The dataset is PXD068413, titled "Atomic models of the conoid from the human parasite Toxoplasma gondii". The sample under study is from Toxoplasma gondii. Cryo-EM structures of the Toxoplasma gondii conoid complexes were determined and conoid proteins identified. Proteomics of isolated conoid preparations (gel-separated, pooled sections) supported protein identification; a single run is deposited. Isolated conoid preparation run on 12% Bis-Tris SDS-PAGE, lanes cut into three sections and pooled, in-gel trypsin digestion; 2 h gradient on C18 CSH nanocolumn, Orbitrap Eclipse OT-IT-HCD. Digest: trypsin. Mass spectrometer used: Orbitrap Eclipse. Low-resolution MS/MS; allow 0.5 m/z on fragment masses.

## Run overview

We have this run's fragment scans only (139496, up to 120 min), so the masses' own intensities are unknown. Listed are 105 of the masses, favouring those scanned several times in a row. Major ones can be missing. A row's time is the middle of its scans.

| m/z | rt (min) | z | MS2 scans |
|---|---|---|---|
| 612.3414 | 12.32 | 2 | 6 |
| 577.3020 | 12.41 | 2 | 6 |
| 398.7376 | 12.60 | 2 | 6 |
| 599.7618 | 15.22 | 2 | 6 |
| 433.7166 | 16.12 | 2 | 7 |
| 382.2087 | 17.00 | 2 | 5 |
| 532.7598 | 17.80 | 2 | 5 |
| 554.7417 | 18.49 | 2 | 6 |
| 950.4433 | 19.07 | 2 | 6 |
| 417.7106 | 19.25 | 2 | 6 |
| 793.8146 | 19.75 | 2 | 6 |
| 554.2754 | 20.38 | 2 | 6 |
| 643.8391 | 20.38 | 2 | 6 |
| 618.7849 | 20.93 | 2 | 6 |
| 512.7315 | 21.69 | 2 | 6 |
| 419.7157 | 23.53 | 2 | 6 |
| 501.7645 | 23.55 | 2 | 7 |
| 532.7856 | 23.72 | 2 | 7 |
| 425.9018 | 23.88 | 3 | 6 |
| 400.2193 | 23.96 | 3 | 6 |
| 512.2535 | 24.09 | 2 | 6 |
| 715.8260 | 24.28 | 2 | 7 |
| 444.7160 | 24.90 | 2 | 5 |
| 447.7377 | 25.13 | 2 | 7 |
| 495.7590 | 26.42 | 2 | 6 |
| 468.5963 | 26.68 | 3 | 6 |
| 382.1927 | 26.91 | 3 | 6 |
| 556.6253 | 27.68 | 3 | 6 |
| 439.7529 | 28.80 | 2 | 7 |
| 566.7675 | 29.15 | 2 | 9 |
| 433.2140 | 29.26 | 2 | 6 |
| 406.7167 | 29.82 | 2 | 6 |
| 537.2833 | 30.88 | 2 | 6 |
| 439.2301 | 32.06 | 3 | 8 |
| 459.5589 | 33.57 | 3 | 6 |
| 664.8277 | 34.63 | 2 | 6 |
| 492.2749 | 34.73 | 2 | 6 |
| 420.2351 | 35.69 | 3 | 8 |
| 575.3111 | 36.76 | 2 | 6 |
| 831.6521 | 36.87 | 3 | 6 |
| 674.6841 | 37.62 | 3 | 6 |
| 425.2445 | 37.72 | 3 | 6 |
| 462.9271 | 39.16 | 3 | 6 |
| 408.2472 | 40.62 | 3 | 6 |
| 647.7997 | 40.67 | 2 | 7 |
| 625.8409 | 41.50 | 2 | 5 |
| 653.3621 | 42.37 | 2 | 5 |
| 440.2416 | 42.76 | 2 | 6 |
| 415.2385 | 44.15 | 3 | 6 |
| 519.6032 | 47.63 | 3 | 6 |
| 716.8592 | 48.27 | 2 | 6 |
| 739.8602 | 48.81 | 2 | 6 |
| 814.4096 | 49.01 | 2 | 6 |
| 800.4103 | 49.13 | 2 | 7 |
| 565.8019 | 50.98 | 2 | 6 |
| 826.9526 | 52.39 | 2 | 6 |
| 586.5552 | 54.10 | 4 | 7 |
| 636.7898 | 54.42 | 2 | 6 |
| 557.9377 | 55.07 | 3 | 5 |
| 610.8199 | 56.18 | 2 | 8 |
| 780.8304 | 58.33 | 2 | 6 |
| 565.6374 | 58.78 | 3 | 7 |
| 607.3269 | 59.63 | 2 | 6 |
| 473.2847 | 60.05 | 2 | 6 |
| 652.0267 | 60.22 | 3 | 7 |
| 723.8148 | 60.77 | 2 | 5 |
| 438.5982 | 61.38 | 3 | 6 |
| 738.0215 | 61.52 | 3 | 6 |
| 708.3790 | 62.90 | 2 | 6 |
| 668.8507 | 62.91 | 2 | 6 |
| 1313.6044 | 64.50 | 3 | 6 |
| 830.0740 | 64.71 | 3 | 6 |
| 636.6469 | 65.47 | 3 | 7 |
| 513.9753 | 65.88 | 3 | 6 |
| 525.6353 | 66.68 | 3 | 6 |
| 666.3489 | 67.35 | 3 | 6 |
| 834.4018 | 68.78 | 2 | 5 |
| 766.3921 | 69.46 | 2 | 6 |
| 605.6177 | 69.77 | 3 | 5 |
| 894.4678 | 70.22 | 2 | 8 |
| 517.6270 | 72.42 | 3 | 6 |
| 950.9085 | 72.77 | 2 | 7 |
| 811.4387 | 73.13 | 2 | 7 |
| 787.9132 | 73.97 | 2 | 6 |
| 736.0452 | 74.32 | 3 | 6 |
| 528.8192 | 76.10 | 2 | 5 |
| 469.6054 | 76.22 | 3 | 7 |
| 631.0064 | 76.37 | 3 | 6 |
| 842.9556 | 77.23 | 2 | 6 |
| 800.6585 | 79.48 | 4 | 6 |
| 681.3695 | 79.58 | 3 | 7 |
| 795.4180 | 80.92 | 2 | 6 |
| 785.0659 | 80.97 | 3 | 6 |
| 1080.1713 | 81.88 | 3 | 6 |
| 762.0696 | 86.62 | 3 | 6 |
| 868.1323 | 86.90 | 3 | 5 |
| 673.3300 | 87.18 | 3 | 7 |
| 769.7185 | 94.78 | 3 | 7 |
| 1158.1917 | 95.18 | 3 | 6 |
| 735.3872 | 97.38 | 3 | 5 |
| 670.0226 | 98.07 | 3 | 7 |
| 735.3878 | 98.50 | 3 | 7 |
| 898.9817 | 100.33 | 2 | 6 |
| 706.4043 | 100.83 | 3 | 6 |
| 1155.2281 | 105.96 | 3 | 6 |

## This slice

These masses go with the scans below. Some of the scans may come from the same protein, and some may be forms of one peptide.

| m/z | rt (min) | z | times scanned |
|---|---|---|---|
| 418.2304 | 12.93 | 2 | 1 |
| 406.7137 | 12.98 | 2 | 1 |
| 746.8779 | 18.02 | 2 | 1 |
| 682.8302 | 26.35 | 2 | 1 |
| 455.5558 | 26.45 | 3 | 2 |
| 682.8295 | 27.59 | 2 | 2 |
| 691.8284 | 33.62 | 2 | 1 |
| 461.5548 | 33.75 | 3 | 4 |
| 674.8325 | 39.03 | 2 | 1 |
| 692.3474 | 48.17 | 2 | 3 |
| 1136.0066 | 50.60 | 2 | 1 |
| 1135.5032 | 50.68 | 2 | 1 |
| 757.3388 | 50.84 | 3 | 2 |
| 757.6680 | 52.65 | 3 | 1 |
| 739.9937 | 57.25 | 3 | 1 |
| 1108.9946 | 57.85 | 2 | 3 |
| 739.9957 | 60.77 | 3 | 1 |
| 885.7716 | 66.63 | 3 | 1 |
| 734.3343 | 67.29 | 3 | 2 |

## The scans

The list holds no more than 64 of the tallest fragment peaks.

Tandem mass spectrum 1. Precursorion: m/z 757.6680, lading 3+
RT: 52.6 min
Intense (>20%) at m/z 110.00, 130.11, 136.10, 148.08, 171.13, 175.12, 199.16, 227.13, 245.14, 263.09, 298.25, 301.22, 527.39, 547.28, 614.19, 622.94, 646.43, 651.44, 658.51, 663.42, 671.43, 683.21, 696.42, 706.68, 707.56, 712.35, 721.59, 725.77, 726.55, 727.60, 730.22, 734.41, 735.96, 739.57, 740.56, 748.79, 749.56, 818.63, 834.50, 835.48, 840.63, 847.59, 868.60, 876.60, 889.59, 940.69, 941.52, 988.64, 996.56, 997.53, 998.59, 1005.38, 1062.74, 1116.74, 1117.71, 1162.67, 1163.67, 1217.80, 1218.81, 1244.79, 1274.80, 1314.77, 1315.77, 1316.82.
Identified fragments:
- immonium H, 110.00
- y1-H2O, 130.11
- immonium Y, 136.10
- y1, 148.08
- y2-H2O, 245.14
- y2, 263.09
- b2, 301.22
- b5, 614.19
- b6, 671.43
- b11²⁺, 683.21
- y6, 707.56
- b7, 834.50
- b14²⁺, 840.63
- b16²⁺, 940.69
- b17²⁺, 1005.38
- b18²⁺, 1062.74
- y11, 1274.80
Candidates:
#1 HYEALGYYPNRVTN(+0.98)AEEDE - 60%
#2 HYEALGYYPN(+0.98)RVTNAEEDE - 35%
These differ only in where the modification sits.
From: NADH-ubiquinone reductase complex 1 MLRQ subunit (TGME49_306670, A0A125YY21)

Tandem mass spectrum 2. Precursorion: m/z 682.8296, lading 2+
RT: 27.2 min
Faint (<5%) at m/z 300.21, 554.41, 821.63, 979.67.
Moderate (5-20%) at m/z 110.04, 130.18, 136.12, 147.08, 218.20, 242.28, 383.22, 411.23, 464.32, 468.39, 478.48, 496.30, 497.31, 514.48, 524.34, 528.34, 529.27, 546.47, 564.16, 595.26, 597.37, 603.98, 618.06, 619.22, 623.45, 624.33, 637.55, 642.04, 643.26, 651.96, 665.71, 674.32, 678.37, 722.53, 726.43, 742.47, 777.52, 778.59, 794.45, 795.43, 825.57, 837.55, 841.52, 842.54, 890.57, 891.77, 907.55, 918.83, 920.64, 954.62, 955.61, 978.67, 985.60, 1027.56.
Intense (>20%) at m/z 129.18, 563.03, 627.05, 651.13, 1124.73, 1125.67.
Identified fragments:
- immonium H, 110.04
- y1-H2O, 129.18
- immonium Y, 136.12
- y1, 147.08
- y2, 218.20
- a4, 383.22
- b4, 411.23
- a5, 496.30
- b5, 524.34
- y4, 528.34
- y9²⁺, 546.47
- y10²⁺, 603.98
- b6, 623.45
- b7, 722.53
- y6, 742.47
- b8, 837.55
- y7, 841.52
- y7+i, 842.54
- y8, 954.62
- y8+i, 955.61
Candidates:
#1 GTDHIVVDM(+15.99)YAK - 99%
From: NADH-ubiquinone reductase complex 1 MLRQ subunit (TGME49_306670, A0A125YY21)

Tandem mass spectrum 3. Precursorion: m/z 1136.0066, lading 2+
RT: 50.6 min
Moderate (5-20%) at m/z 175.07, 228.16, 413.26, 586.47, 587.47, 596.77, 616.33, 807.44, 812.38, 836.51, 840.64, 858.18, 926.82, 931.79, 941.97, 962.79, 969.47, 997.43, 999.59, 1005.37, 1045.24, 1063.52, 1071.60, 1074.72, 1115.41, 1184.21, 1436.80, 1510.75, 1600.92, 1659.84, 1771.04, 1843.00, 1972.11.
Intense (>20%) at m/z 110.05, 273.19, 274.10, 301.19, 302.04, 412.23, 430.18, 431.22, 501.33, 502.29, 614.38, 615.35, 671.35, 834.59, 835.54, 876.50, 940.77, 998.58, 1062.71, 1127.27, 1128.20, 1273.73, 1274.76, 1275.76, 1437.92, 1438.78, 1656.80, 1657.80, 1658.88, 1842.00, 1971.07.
Identified fragments:
- a2, 273.19
- b2, 301.19
- b3-H2O, 412.23
- b3-H2O+i, 413.26
- b3, 430.18
- b4, 501.33
- a5, 586.47
- b5, 614.38
- b5+i, 615.35
- b6, 671.35
- b7, 834.59
- b7+i, 835.54
- b14²⁺, 840.64
- b16²⁺, 940.77
- a8, 969.47
- b8, 997.43
- b17²⁺, 1005.37
- b18²⁺, 1062.71
- precursor-H2O²⁺, 1127.27
- y11, 1274.76
- y11+i, 1275.76
- y12, 1437.92
- y12+i, 1438.78
- y13, 1600.92
- y14, 1657.80
- y14+i, 1658.88
- y15, 1771.04
- y16, 1842.00
- y16+i, 1843.00
- y17, 1971.07
- y17+i, 1972.11
Candidates:
#1 HYEALGYYPNRVTN(+0.98)AEEDE - 40%
#2 HYEALGYYPNRVTNAEEDE as its M+1 isotope - 35%
#3 HYEALGYYPN(+0.98)RVTNAEEDE - 15%
Deamidation and a 13C precursor both add about 1 Da.
From: NADH-ubiquinone reductase complex 1 MLRQ subunit (TGME49_306670, A0A125YY21)

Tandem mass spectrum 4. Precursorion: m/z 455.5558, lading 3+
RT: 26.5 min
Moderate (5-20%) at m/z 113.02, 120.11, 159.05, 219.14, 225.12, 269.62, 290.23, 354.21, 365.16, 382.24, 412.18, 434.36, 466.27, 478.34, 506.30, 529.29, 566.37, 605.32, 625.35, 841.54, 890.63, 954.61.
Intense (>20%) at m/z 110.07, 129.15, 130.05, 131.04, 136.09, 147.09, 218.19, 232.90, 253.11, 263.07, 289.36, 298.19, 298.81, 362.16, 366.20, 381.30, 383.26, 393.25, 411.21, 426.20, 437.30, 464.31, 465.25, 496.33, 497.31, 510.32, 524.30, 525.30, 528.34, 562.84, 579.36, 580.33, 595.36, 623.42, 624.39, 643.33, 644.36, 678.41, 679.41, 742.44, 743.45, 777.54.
The same neutral mass as scan 2, in a different charge state. The peaks in common include that scan's b5, b6, y1, y2, y4, y6, y7 and y8.
Identified fragments:
- immonium H, 110.07
- y1-H2O, 129.15
- a2, 131.04
- immonium Y, 136.09
- y1, 147.09
- b2, 159.05
- y2, 218.19
- y3, 381.30
- y3+i, 382.24
- b4-H2O, 393.25
- b4, 411.21
- b4+i, 412.18
- b5-H2O, 506.30
- y4-H2O, 510.32
- b5, 524.30
- b5+i, 525.30
- y4, 528.34
- y4+i, 529.29
- b6-H2O, 605.32
- b6, 623.42
- b6+i, 624.39
- y5, 643.33
- y5+i, 644.36
- y6, 742.44
- y6+i, 743.45
- y7, 841.54
- y8, 954.61
Candidates:
#1 GTDHIVVDM(+15.99)YAK - 99%
From: NADH-ubiquinone reductase complex 1 MLRQ subunit (TGME49_306670, A0A125YY21)

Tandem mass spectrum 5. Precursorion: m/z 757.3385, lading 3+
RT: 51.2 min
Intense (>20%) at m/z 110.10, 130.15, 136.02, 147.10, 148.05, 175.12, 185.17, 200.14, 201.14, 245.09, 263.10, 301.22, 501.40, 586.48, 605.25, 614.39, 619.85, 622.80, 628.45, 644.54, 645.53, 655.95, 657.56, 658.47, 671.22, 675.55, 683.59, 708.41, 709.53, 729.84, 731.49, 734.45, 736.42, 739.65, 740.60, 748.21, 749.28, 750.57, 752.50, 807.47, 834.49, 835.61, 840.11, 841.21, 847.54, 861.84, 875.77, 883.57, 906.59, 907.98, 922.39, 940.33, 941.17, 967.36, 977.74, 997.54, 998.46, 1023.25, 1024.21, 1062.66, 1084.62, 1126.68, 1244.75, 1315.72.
Identified fragments:
- immonium H, 110.10
- y1-H2O, 130.15
- immonium Y, 136.02
- y1, 148.05
- y2, 263.10
- b2, 301.22
- b4, 501.40
- b10²⁺, 605.25
- b5, 614.39
- y11-H2O²⁺, 628.45
- b6, 671.22
- b18³⁺, 708.41
- y7, 807.47
- b7, 834.49
- b14²⁺, 840.11
- b15²⁺, 875.77
- y8, 906.59
- b16²⁺, 940.33
- b8, 997.54
- b8+i, 998.46
Candidates:
#1 HYEALGYYPNRVTNAEEDE - 99%
From: NADH-ubiquinone reductase complex 1 MLRQ subunit (TGME49_306670, A0A125YY21)

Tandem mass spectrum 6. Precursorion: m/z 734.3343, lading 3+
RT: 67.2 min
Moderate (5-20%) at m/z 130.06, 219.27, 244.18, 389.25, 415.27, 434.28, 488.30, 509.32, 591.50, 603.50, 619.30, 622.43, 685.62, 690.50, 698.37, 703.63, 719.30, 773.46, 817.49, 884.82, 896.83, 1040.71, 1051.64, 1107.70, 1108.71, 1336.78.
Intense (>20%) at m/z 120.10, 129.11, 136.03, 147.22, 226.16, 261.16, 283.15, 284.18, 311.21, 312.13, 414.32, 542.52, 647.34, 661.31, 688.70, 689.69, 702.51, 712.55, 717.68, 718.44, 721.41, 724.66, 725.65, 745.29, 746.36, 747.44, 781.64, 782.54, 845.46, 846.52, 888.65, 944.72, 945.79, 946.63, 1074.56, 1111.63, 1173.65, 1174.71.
Identified fragments:
- immonium F, 120.10
- y1-H2O, 129.11
- immonium Y, 136.03
- y1, 147.22
- a2, 283.15
- b2, 311.21
- y3-H2O, 389.25
- y6, 746.36
- y6+i, 747.44
- y13²⁺, 781.64
- b14-H2O²⁺, 845.46
- y15²⁺, 896.83
- y16²⁺, 945.79
- y9, 1074.56
- y10, 1173.65
- y11, 1336.78
Candidates:
#1 YFVDDPQYVNTLHDSMEK - 90%
From: NADH-ubiquinone reductase complex 1 MLRQ subunit (TGME49_306670, A0A125YY21)

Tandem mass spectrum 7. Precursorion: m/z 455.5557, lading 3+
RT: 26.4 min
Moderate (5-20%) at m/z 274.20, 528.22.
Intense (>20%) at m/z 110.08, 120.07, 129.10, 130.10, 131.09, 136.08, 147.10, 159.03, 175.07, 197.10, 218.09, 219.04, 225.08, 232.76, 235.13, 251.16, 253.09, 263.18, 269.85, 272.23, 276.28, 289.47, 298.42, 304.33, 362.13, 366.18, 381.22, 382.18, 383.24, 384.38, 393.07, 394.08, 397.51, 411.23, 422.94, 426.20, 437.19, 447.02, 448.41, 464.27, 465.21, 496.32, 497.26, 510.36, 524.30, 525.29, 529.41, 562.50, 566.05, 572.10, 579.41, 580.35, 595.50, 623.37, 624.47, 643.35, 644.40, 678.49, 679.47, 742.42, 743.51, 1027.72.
Same precursor as scan 4 and at about the same time. Shared peaks include scan 4's b5, b6, y1, y2, y3, y4, y5 and y6.
Identified fragments:
- immonium H, 110.08
- immonium Y, 136.08
- y1, 147.10
- b2, 159.03
- y2, 218.09
- b3, 274.20
- b7²⁺, 362.13
- y3, 381.22
- a4, 383.24
- b4, 411.23
- y4-H2O, 510.36
- b5, 524.30
- b5+i, 525.29
- y4, 528.22
- b6, 623.37
- b6+i, 624.47
- y5, 643.35
- y5+i, 644.40
- y6, 742.42
- y6+i, 743.51
Candidates:
#1 GTDHIVVDM(+15.99)YAK - 99%
From: NADH-ubiquinone reductase complex 1 MLRQ subunit (TGME49_306670, A0A125YY21)

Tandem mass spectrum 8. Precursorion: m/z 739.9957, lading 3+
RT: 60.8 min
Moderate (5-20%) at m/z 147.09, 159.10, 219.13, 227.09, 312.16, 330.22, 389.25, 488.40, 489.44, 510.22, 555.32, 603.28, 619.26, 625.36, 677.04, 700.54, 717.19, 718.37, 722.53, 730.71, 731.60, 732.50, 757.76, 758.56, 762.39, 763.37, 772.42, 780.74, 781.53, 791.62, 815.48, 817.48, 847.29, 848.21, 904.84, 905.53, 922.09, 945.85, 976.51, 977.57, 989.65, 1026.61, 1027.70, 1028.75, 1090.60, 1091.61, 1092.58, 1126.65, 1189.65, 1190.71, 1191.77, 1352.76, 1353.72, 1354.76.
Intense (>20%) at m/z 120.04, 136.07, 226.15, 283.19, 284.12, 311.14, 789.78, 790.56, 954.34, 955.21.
Against scan 6, this peptide measures about 16.98 Da heavier. Shared peaks include that scan's b2 and y1. Moved by the same mass, divided by the ion's charge: scan 6's y9 to 1091.61, y10 to 1190.71, y11 to 1353.72, y13²⁺ to 789.78, y15²⁺ to 904.84.
Identified fragments:
- immonium F, 120.04
- immonium Y, 136.07
- y1, 147.09
- a2, 283.19
- b2, 311.14
- y4, 510.22
- b9-H2O²⁺, 555.32
- y5, 625.36
- y12-H2O²⁺, 732.50
- y6, 762.39
- y6+i, 763.37
- y13²⁺, 789.78
- y14²⁺ or b7-H2O, 847.29
- y15²⁺, 904.84
- y16²⁺, 954.34
- y8, 976.51
- y8+i, 977.57
- y9, 1091.61
- y9+i, 1092.58
- y10, 1190.71
- y10+i, 1191.77
- y11, 1353.72
- y11+i, 1354.76
Candidates:
#1 YFVDDPQYVN(+0.98)TLHDSM(+15.99)EK - 90%
From: NADH-ubiquinone reductase complex 1 MLRQ subunit (TGME49_306670, A0A125YY21)

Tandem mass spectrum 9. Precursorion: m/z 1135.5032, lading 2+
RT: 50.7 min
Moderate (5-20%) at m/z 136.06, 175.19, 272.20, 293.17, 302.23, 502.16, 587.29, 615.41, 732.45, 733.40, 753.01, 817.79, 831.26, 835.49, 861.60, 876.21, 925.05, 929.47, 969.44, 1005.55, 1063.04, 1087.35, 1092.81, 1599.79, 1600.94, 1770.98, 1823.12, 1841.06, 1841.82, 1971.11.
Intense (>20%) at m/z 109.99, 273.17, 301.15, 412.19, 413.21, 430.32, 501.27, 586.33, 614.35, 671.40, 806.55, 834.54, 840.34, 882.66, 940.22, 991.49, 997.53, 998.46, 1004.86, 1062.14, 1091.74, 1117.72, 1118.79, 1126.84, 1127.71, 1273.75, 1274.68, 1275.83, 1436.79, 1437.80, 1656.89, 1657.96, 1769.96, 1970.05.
Same neutral mass as scan 5, in a different charge state. The peaks in common include scan 5's b2, b4, b5, b6, b7, b8, b14²⁺ and b16²⁺.
Identified fragments:
- immonium Y, 136.06
- a2, 273.17
- b2, 301.15
- b3-H2O, 412.19
- b3, 430.32
- b4, 501.27
- b4+i, 502.16
- a5, 586.33
- b5, 614.35
- b5+i, 615.41
- b6, 671.40
- b12²⁺, 732.45
- a7, 806.55
- b7, 834.54
- b7+i, 835.49
- b14²⁺, 840.34
- b16²⁺, 940.22
- a8, 969.44
- b8, 997.53
- b8+i, 998.46
- b17²⁺, 1004.86
- b18²⁺, 1062.14
- precursor-H2O²⁺, 1126.84
- y11, 1273.75
- y11+i, 1274.68
- y12, 1436.79
- y12+i, 1437.80
- y13, 1599.79
- y14, 1656.89
- y14+i, 1657.96
- y15, 1769.96
- y15+i, 1770.98
- y16, 1841.06
- y17, 1970.05
- y17+i, 1971.11
Candidates:
#1 HYEALGYYPNRVTNAEEDE - 99%
From: NADH-ubiquinone reductase complex 1 MLRQ subunit (TGME49_306670, A0A125YY21)

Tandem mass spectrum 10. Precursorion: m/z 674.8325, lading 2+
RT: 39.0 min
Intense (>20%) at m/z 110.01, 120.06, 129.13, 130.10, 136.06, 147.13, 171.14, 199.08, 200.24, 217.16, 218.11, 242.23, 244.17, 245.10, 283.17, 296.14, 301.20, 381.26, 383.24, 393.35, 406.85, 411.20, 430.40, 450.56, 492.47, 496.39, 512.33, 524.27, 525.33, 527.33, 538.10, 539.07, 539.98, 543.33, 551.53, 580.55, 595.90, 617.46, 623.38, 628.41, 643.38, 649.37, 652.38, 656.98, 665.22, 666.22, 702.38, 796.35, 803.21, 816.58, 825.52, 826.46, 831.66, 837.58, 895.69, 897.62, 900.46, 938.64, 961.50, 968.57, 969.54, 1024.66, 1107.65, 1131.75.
Against scan 2, this peptide measures about 15.99 Da lighter. The peaks in common include scan 2's b4, b5, b6, b8, y1 and y2. Moved by the same mass, divided by the ion's charge: that scan's y4 to 512.33, y7 to 825.52, y8 to 938.64, y10²⁺ to 595.90.
Identified fragments:
- immonium H, 110.01
- y1-H2O, 129.13
- immonium Y, 136.06
- y1, 147.13
- y2-H2O, 200.24
- y2, 218.11
- y3, 381.26
- a4, 383.24
- b4, 411.20
- y4, 512.33
- b5, 524.27
- b5+i, 525.33
- y10²⁺, 595.90
- b6, 623.38
- precursor-H2O²⁺, 666.22
- y7, 825.52
- y7+i, 826.46
- b8, 837.58
- y8, 938.64
- b9, 968.57
- b9+i, 969.54
Candidates:
#1 GTDHIVVDMYAK - 99%
From: NADH-ubiquinone reductase complex 1 MLRQ subunit (TGME49_306670, A0A125YY21)

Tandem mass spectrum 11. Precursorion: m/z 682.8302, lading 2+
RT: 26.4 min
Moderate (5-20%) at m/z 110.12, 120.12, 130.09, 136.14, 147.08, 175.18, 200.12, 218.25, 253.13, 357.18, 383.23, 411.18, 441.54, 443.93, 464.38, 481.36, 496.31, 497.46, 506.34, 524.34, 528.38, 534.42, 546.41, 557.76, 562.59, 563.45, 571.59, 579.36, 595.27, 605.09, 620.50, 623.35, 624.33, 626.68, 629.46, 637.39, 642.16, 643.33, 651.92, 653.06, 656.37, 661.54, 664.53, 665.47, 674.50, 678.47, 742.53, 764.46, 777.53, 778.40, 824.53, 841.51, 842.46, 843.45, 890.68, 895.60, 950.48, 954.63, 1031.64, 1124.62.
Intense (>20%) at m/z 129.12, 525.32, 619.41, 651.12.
Same neutral mass as scan 4, at another charge and at about the same time. The peaks in common include scan 4's b6, y1, y2, y4, y5, y6, y7 and y8.
Identified fragments:
- immonium H, 110.12
- y1-H2O, 129.12
- immonium Y, 136.14
- y1, 147.08
- y2-H2O, 200.12
- y2, 218.25
- a4, 383.23
- b4, 411.18
- a5, 496.31
- b5-H2O, 506.34
- b5, 524.34
- y4, 528.38
- y9²⁺, 546.41
- b6, 623.35
- y5, 643.33
- y6, 742.53
- y7-NH3, 824.53
- y7, 841.51
- y7+i, 842.46
- y8, 954.63
Candidates:
#1 GTDHIVVDM(+15.99)YAK - 99%
From: NADH-ubiquinone reductase complex 1 MLRQ subunit (TGME49_306670, A0A125YY21)

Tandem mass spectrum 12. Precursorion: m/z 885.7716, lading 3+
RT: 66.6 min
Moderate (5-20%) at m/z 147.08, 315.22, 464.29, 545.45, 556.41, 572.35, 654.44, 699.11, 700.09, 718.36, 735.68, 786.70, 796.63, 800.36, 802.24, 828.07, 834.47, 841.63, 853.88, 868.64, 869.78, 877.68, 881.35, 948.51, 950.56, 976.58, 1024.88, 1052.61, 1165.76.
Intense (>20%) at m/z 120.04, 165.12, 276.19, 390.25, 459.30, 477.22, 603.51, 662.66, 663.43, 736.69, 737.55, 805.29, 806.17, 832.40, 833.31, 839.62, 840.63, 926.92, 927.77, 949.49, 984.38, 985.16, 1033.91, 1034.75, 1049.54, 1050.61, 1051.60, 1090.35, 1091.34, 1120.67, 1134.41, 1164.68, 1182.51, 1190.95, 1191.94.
Identified fragments:
- immonium F, 120.04
- y1, 147.08
- b2, 276.19
- b3, 390.25
- b4, 477.22
- y5, 556.41
- b5-H2O, 572.35
- y12²⁺, 699.11
- y14²⁺, 805.29
- y7, 839.62
- y15²⁺, 869.78
- y16²⁺, 926.92
- b17-H2O²⁺, 948.51
- y8, 976.58
- y17²⁺, 984.38
- y18²⁺, 1033.91
- b18²⁺, 1050.61
- y19²⁺, 1090.35
- y10, 1120.67
- y21²⁺, 1190.95
Candidates:
#1 FQNSIVDNEPDYLGSHPWGVRPK - 99%
From: NADH-ubiquinone reductase complex 1 MLRQ subunit (TGME49_306670, A0A125YY21)

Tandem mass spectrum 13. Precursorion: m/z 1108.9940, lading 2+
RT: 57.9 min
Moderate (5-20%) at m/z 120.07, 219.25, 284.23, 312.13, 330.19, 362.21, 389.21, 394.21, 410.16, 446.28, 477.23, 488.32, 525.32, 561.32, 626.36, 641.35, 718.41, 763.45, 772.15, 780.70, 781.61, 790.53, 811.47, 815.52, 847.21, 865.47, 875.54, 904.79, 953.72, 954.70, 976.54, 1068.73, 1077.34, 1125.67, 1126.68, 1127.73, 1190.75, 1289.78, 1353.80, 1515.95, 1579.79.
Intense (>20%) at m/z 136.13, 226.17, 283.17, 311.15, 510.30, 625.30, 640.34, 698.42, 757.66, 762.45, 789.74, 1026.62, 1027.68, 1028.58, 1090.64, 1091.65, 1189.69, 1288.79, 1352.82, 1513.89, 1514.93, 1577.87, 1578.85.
Against scan 8, this peptide measures about 0.99 Da lighter. Shared peaks include scan 8's b2, y4, y5, y6, y8, y13²⁺ and y15²⁺.
Identified fragments:
- immonium F, 120.07
- a2, 283.17
- b2, 311.15
- y4, 510.30
- b4, 525.32
- y5, 625.30
- y5+i, 626.36
- b5, 640.34
- y6, 762.45
- y6+i, 763.45
- y13²⁺, 789.74
- y14²⁺, 847.21
- b7, 865.47
- y7, 875.54
- y15²⁺, 904.79
- y8, 976.54
- b8, 1028.58
- y9, 1090.64
- y9+i, 1091.65
- y10, 1189.69
- y10+i, 1190.75
- y11, 1352.82
- y11+i, 1353.80
- y13, 1577.87
- y13+i, 1578.85
Candidates:
#1 YFVDDPQYVNTLHDSM(+15.99)EK - 99%
From: NADH-ubiquinone reductase complex 1 MLRQ subunit (TGME49_306670, A0A125YY21)

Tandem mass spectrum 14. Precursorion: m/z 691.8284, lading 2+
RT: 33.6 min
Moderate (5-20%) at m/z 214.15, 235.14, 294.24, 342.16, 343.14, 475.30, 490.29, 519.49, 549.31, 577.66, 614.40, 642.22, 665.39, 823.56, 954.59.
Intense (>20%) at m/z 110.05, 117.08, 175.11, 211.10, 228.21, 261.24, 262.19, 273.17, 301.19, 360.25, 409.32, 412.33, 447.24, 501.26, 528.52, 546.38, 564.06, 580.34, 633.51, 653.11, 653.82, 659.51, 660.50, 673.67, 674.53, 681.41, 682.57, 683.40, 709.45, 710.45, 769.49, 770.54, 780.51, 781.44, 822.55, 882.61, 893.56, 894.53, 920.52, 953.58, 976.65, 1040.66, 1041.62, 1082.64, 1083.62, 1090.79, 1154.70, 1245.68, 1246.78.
Compared with scan 9, the neutral mass is about 887.35 Da lighter. Shared peaks include scan 9's b2, b4 and b5. Moved by the same mass: scan 9's y12 to 549.31 (y4 here), y14 to 769.49 (y6 here), y15 to 882.61 (y7 here), y16 to 953.58 (y8 here), y17 to 1082.64 (y9 here).
Identified fragments:
- y1, 175.11
- a2, 273.17
- b2, 301.19
- b3-H2O, 412.33
- b4, 501.26
- y4, 549.31
- b5, 614.40
- y6, 769.49
- y6+i, 770.54
- y7, 882.61
- y8, 953.58
- y8+i, 954.59
- y9, 1082.64
- y9+i, 1083.62
- y10, 1245.68
- y10+i, 1246.78
Candidates:
#1 HYEALGYYPNR - 99%
From: NADH-ubiquinone reductase complex 1 MLRQ subunit (TGME49_306670, A0A125YY21)

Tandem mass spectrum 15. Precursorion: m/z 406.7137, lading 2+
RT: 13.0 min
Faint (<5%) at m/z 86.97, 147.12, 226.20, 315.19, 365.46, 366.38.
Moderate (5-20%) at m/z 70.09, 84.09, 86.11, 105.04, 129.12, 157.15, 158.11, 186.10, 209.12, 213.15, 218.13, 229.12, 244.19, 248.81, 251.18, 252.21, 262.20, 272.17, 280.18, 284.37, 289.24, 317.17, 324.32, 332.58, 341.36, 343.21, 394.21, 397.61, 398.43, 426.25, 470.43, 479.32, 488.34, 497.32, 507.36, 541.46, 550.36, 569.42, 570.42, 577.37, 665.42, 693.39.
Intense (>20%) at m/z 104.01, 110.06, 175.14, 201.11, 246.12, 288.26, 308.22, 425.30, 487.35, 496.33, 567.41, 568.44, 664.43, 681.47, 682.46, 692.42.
Identified fragments:
- immonium L/I, 86.11
- immonium H, 110.06
- y1-H2O, 157.15
- y1-NH3, 158.11
- y1, 175.14
- a2, 218.13
- b2-NH3, 229.12
- b2, 246.12
- y4²⁺, 248.81
- y5²⁺, 284.37
- y2, 288.26
- b3, 317.17
- y6²⁺, 341.36
- y3, 425.30
- y3+i, 426.25
- y4-NH3, 479.32
- y4, 496.33
- y4+i, 497.32
- y5-NH3, 550.36
- y5, 567.41
- y5+i, 568.44
- y6-NH3, 664.43
- y6-NH3+i, 665.42
- y6, 681.47
- y6+i, 682.46
Candidates:
#1 MNAAHLR - 95%
From: NADH-ubiquinone reductase complex 1 MLRQ subunit (TGME49_306670, A0A125YY21)

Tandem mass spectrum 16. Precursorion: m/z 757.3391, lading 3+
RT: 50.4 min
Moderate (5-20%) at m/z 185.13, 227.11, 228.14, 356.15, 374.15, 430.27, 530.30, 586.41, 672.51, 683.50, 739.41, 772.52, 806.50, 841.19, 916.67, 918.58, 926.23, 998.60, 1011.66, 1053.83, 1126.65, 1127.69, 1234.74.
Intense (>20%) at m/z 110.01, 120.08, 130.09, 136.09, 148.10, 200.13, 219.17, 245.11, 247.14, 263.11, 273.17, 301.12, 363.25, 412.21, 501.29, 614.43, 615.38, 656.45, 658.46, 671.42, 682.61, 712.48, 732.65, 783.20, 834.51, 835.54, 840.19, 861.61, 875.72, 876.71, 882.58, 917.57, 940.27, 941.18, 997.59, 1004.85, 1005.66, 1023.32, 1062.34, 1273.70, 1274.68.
The same precursor as scan 5. Shared peaks include scan 5's b6, b7, b8, b14²⁺, b15²⁺, b16²⁺, y1 and y2.
Identified fragments:
- immonium H, 110.01
- y1-H2O, 130.09
- immonium Y, 136.09
- y1, 148.10
- y2-H2O, 245.11
- y2, 263.11
- a2, 273.17
- b2, 301.12
- y3-H2O, 374.15
- b3-H2O, 412.21
- b3, 430.27
- b4, 501.29
- a5, 586.41
- b5, 614.43
- b6, 671.42
- b6+i, 672.51
- b12²⁺, 732.65
- b13²⁺, 783.20
- a7, 806.50
- b7, 834.51
- b7+i, 835.54
- b14²⁺, 840.19
- b15²⁺, 875.72
- b16²⁺, 940.27
- b8, 997.59
- b8+i, 998.60
- b17²⁺, 1004.85
- b18²⁺, 1062.34
- y11, 1273.70
- y11+i, 1274.68
Candidates:
#1 HYEALGYYPNRVTNAEEDE - 99%
From: NADH-ubiquinone reductase complex 1 MLRQ subunit (TGME49_306670, A0A125YY21)

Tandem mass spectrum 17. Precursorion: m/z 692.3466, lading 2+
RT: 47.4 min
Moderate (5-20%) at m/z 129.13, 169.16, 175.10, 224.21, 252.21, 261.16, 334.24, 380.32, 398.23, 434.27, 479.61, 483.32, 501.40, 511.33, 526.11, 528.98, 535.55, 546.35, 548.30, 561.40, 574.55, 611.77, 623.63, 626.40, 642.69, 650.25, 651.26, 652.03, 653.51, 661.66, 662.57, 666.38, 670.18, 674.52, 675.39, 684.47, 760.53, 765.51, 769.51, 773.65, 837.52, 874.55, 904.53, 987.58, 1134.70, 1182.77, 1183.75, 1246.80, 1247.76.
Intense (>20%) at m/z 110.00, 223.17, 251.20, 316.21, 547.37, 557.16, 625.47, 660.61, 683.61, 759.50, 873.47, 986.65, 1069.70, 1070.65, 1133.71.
Identified fragments:
- y1, 175.10
- a2, 223.17
- b2, 251.20
- b3-H2O or y6²⁺, 380.32
- b3, 398.23
- y3, 434.27
- a4, 483.32
- b4, 511.33
- y4, 547.37
- y4+i, 548.30
- b5, 625.47
- b5+i, 626.40
- y5, 662.57
- precursor-H2O²⁺, 683.61
- y6, 759.50
- y6+i, 760.53
- b7, 837.52
- y7, 873.47
- y7+i, 874.55
- y8, 986.65
- y8+i, 987.58
- y9, 1133.71
- y9+i, 1134.70
- y10, 1246.80
- y10+i, 1247.76
Candidates:
#1 HLM(+15.99)LNPDIC(+57.02)VR - 99%
From: NADH-ubiquinone reductase complex 1 MLRQ subunit (TGME49_306670, A0A125YY21)

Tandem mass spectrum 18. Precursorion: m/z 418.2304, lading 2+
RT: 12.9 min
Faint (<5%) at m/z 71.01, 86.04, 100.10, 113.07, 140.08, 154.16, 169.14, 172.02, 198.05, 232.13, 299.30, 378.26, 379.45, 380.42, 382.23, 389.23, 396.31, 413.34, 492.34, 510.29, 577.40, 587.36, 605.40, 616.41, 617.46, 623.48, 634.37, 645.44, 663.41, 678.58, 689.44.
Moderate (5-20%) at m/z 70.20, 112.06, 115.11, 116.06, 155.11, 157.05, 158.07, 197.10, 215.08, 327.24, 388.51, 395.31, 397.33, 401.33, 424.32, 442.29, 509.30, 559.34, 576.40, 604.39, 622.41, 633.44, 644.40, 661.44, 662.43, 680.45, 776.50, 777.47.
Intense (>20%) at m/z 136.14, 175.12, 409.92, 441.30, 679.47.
Identified fragments:
- immonium Y, 136.14
- y1-NH3, 158.07
- y1, 175.12
- b2-NH3, 197.10
- y2-NH3, 215.08
- y2, 232.13
- a3, 299.30
- b3, 327.24
- y3-NH3, 378.26
- y3, 395.31
- a4, 413.34
- b4-NH3, 424.32
- b4, 441.30
- b4+i, 442.29
- y4-NH3, 492.34
- y4, 509.30
- y4+i, 510.29
- a5, 576.40
- b5-NH3, 587.36
- b5, 604.39
- y5, 622.41
- y5+i, 623.48
- a6, 633.44
- b6-NH3, 644.40
- b6-NH3+i, 645.44
- b6, 661.44
- y6, 679.47
- y6+i, 680.45
Candidates:
#1 RGLNYGR - 99%
From: NADH-ubiquinone reductase complex 1 MLRQ subunit (TGME49_306670, A0A125YY21)

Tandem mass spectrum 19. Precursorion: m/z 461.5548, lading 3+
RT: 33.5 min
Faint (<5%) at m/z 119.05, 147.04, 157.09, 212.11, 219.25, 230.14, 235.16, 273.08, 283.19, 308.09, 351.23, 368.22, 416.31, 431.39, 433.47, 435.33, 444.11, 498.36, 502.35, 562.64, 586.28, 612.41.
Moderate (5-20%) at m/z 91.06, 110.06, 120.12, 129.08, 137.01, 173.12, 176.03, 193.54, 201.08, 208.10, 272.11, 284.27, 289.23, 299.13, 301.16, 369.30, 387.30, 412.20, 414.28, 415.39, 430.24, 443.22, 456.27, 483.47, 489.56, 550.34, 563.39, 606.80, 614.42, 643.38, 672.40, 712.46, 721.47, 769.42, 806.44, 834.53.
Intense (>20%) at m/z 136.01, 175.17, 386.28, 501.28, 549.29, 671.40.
The same neutral mass as scan 14, at another charge and at about the same time. Shared peaks include that scan's b2, b4, y1, y4 and y6.
Identified fragments:
- immonium H, 110.06
- immonium Y, 136.01
- y1, 175.17
- b2-H2O, 283.19
- y2, 289.23
- b2, 301.16
- y3-H2O, 368.22
- y3-NH3, 369.30
- y3, 386.28
- y3+i, 387.30
- b3-H2O, 412.20
- b3, 430.24
- b4, 501.28
- b4+i, 502.35
- y4, 549.29
- y4+i, 550.34
- b6, 671.40
- b6+i, 672.40
- y5, 712.46
- y6, 769.42
- b7, 834.53
Candidates:
#1 HYEALGYYPNR - 99%
From: NADH-ubiquinone reductase complex 1 MLRQ subunit (TGME49_306670, A0A125YY21)

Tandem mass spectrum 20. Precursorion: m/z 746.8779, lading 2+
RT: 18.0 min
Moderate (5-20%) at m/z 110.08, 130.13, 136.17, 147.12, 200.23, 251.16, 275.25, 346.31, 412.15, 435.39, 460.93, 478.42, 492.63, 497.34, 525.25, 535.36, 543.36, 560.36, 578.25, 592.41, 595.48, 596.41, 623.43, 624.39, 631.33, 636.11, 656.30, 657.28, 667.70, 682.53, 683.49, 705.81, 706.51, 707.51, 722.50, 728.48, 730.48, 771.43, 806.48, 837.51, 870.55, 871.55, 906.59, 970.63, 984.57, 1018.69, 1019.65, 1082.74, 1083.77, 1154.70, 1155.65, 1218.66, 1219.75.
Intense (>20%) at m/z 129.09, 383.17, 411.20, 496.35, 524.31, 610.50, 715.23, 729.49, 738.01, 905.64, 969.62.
Compared with scan 11, the neutral mass is about 128.10 Da heavier. Shared peaks include scan 11's b4, b5, b6 and y1. Moved by the same mass: scan 11's y2 to 346.31 (y3 here), y4 to 656.30 (y5 here), y5 to 771.43 (y6 here), y6 to 870.55 (y7 here), y7 to 969.62 (y8 here).
Identified fragments:
- immonium H, 110.08
- y1-H2O, 129.09
- immonium Y, 136.17
- y1, 147.12
- y2, 275.25
- y3, 346.31
- b4, 411.20
- b4+i, 412.15
- a5, 496.35
- b5, 524.31
- b5+i, 525.25
- a6, 595.48
- y10²⁺, 610.50
- b6, 623.43
- b6+i, 624.39
- y5, 656.30
- y5+i, 657.28
- b7, 722.50
- precursor-H2O²⁺, 738.01
- y6, 771.43
- b8, 837.51
- y7, 870.55
- y7+i, 871.55
- y8, 969.62
- y8+i, 970.63
- b9, 984.57
- y9, 1082.74
- y9+i, 1083.77
- b11, 1218.66
- y10, 1219.75
Candidates:
#1 GTDHIVVDM(+15.99)YAKK - 99%
From: NADH-ubiquinone reductase complex 1 MLRQ subunit (TGME49_306670, A0A125YY21)

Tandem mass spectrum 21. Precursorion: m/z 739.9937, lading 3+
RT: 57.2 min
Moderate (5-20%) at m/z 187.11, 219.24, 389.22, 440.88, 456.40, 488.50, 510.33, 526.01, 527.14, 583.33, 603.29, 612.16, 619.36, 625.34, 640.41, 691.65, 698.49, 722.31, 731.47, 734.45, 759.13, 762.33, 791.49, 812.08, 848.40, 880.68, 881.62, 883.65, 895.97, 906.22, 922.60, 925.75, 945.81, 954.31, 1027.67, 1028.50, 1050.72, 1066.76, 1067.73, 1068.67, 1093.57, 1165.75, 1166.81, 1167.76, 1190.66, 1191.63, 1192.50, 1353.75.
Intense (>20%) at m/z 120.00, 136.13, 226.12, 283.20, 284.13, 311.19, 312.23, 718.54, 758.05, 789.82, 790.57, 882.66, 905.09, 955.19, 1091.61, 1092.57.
The same precursor as scan 8, but 4 min earlier. Shared peaks include scan 8's y4, y5, y6, y9, y10, y11, y13²⁺ and y15²⁺.
Identified fragments:
- immonium F, 120.00
- immonium Y, 136.13
- a2, 283.20
- b2, 311.19
- y4, 510.33
- y13³⁺, 527.14
- y5, 625.34
- b5, 640.41
- y6, 762.33
- y13²⁺, 789.82
- b7-NH3, 848.40
- y15²⁺, 905.09
- b8, 1028.50
- y9, 1091.61
- y9+i, 1092.57
- y10, 1190.66
- y11, 1353.75
Candidates:
#1 YFVDDPQYVN(+0.98)TLHDSM(+15.99)EK - 98%
From: NADH-ubiquinone reductase complex 1 MLRQ subunit (TGME49_306670, A0A125YY21)

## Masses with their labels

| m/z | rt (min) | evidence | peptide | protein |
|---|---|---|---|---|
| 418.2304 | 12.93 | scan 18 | RGLNYGR | NADH-ubiquinone reductase complex 1 MLRQ subunit (A0A125YY21) |
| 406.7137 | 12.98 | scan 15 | MNAAHLR | NADH-ubiquinone reductase complex 1 MLRQ subunit (A0A125YY21) |
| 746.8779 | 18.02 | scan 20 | GTDHIVVDM(+15.99)YAKK | NADH-ubiquinone reductase complex 1 MLRQ subunit (A0A125YY21) |
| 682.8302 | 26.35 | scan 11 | GTDHIVVDM(+15.99)YAK | NADH-ubiquinone reductase complex 1 MLRQ subunit (A0A125YY21) |
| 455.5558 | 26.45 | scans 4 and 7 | GTDHIVVDM(+15.99)YAK | NADH-ubiquinone reductase complex 1 MLRQ subunit (A0A125YY21) |
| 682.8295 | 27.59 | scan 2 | GTDHIVVDM(+15.99)YAK | NADH-ubiquinone reductase complex 1 MLRQ subunit (A0A125YY21) |
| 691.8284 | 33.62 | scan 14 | HYEALGYYPNR | NADH-ubiquinone reductase complex 1 MLRQ subunit (A0A125YY21) |
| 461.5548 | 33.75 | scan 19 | HYEALGYYPNR | NADH-ubiquinone reductase complex 1 MLRQ subunit (A0A125YY21) |
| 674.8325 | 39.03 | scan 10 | GTDHIVVDMYAK | NADH-ubiquinone reductase complex 1 MLRQ subunit (A0A125YY21) |
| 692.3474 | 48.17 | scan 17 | HLM(+15.99)LNPDIC(+57.02)VR | NADH-ubiquinone reductase complex 1 MLRQ subunit (A0A125YY21) |
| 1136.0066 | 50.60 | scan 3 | HYEALGYYPNRVTN(+0.98)AEEDE (uncertain) | NADH-ubiquinone reductase complex 1 MLRQ subunit (A0A125YY21) |
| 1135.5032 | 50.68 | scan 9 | HYEALGYYPNRVTNAEEDE | NADH-ubiquinone reductase complex 1 MLRQ subunit (A0A125YY21) |
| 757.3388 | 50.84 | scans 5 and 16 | HYEALGYYPNRVTNAEEDE | NADH-ubiquinone reductase complex 1 MLRQ subunit (A0A125YY21) |
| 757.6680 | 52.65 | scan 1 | HYEALGYYPNRVTN(+0.98)AEEDE (site uncertain) | NADH-ubiquinone reductase complex 1 MLRQ subunit (A0A125YY21) |
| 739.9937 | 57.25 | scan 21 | YFVDDPQYVN(+0.98)TLHDSM(+15.99)EK | NADH-ubiquinone reductase complex 1 MLRQ subunit (A0A125YY21) |
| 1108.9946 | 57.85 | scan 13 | YFVDDPQYVNTLHDSM(+15.99)EK | NADH-ubiquinone reductase complex 1 MLRQ subunit (A0A125YY21) |
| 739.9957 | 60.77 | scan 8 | YFVDDPQYVN(+0.98)TLHDSM(+15.99)EK | NADH-ubiquinone reductase complex 1 MLRQ subunit (A0A125YY21) |
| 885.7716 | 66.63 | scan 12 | FQNSIVDNEPDYLGSHPWGVRPK | NADH-ubiquinone reductase complex 1 MLRQ subunit (A0A125YY21) |
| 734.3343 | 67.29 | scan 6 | YFVDDPQYVNTLHDSMEK | NADH-ubiquinone reductase complex 1 MLRQ subunit (A0A125YY21) |

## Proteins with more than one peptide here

- Scans 1, 2, 3, 4, 5, 6, 7, 8, 9, 10, 11, 12, 13, 14, 15, 16, 17, 18, 19, 20 and 21: 9 peptides of NADH-ubiquinone reductase complex 1 MLRQ subunit (TGME49_306670, A0A125YY21). These scans cover residues 41-47, 57-69, 101-111, 144-173 and 184-220 of its 220 residues.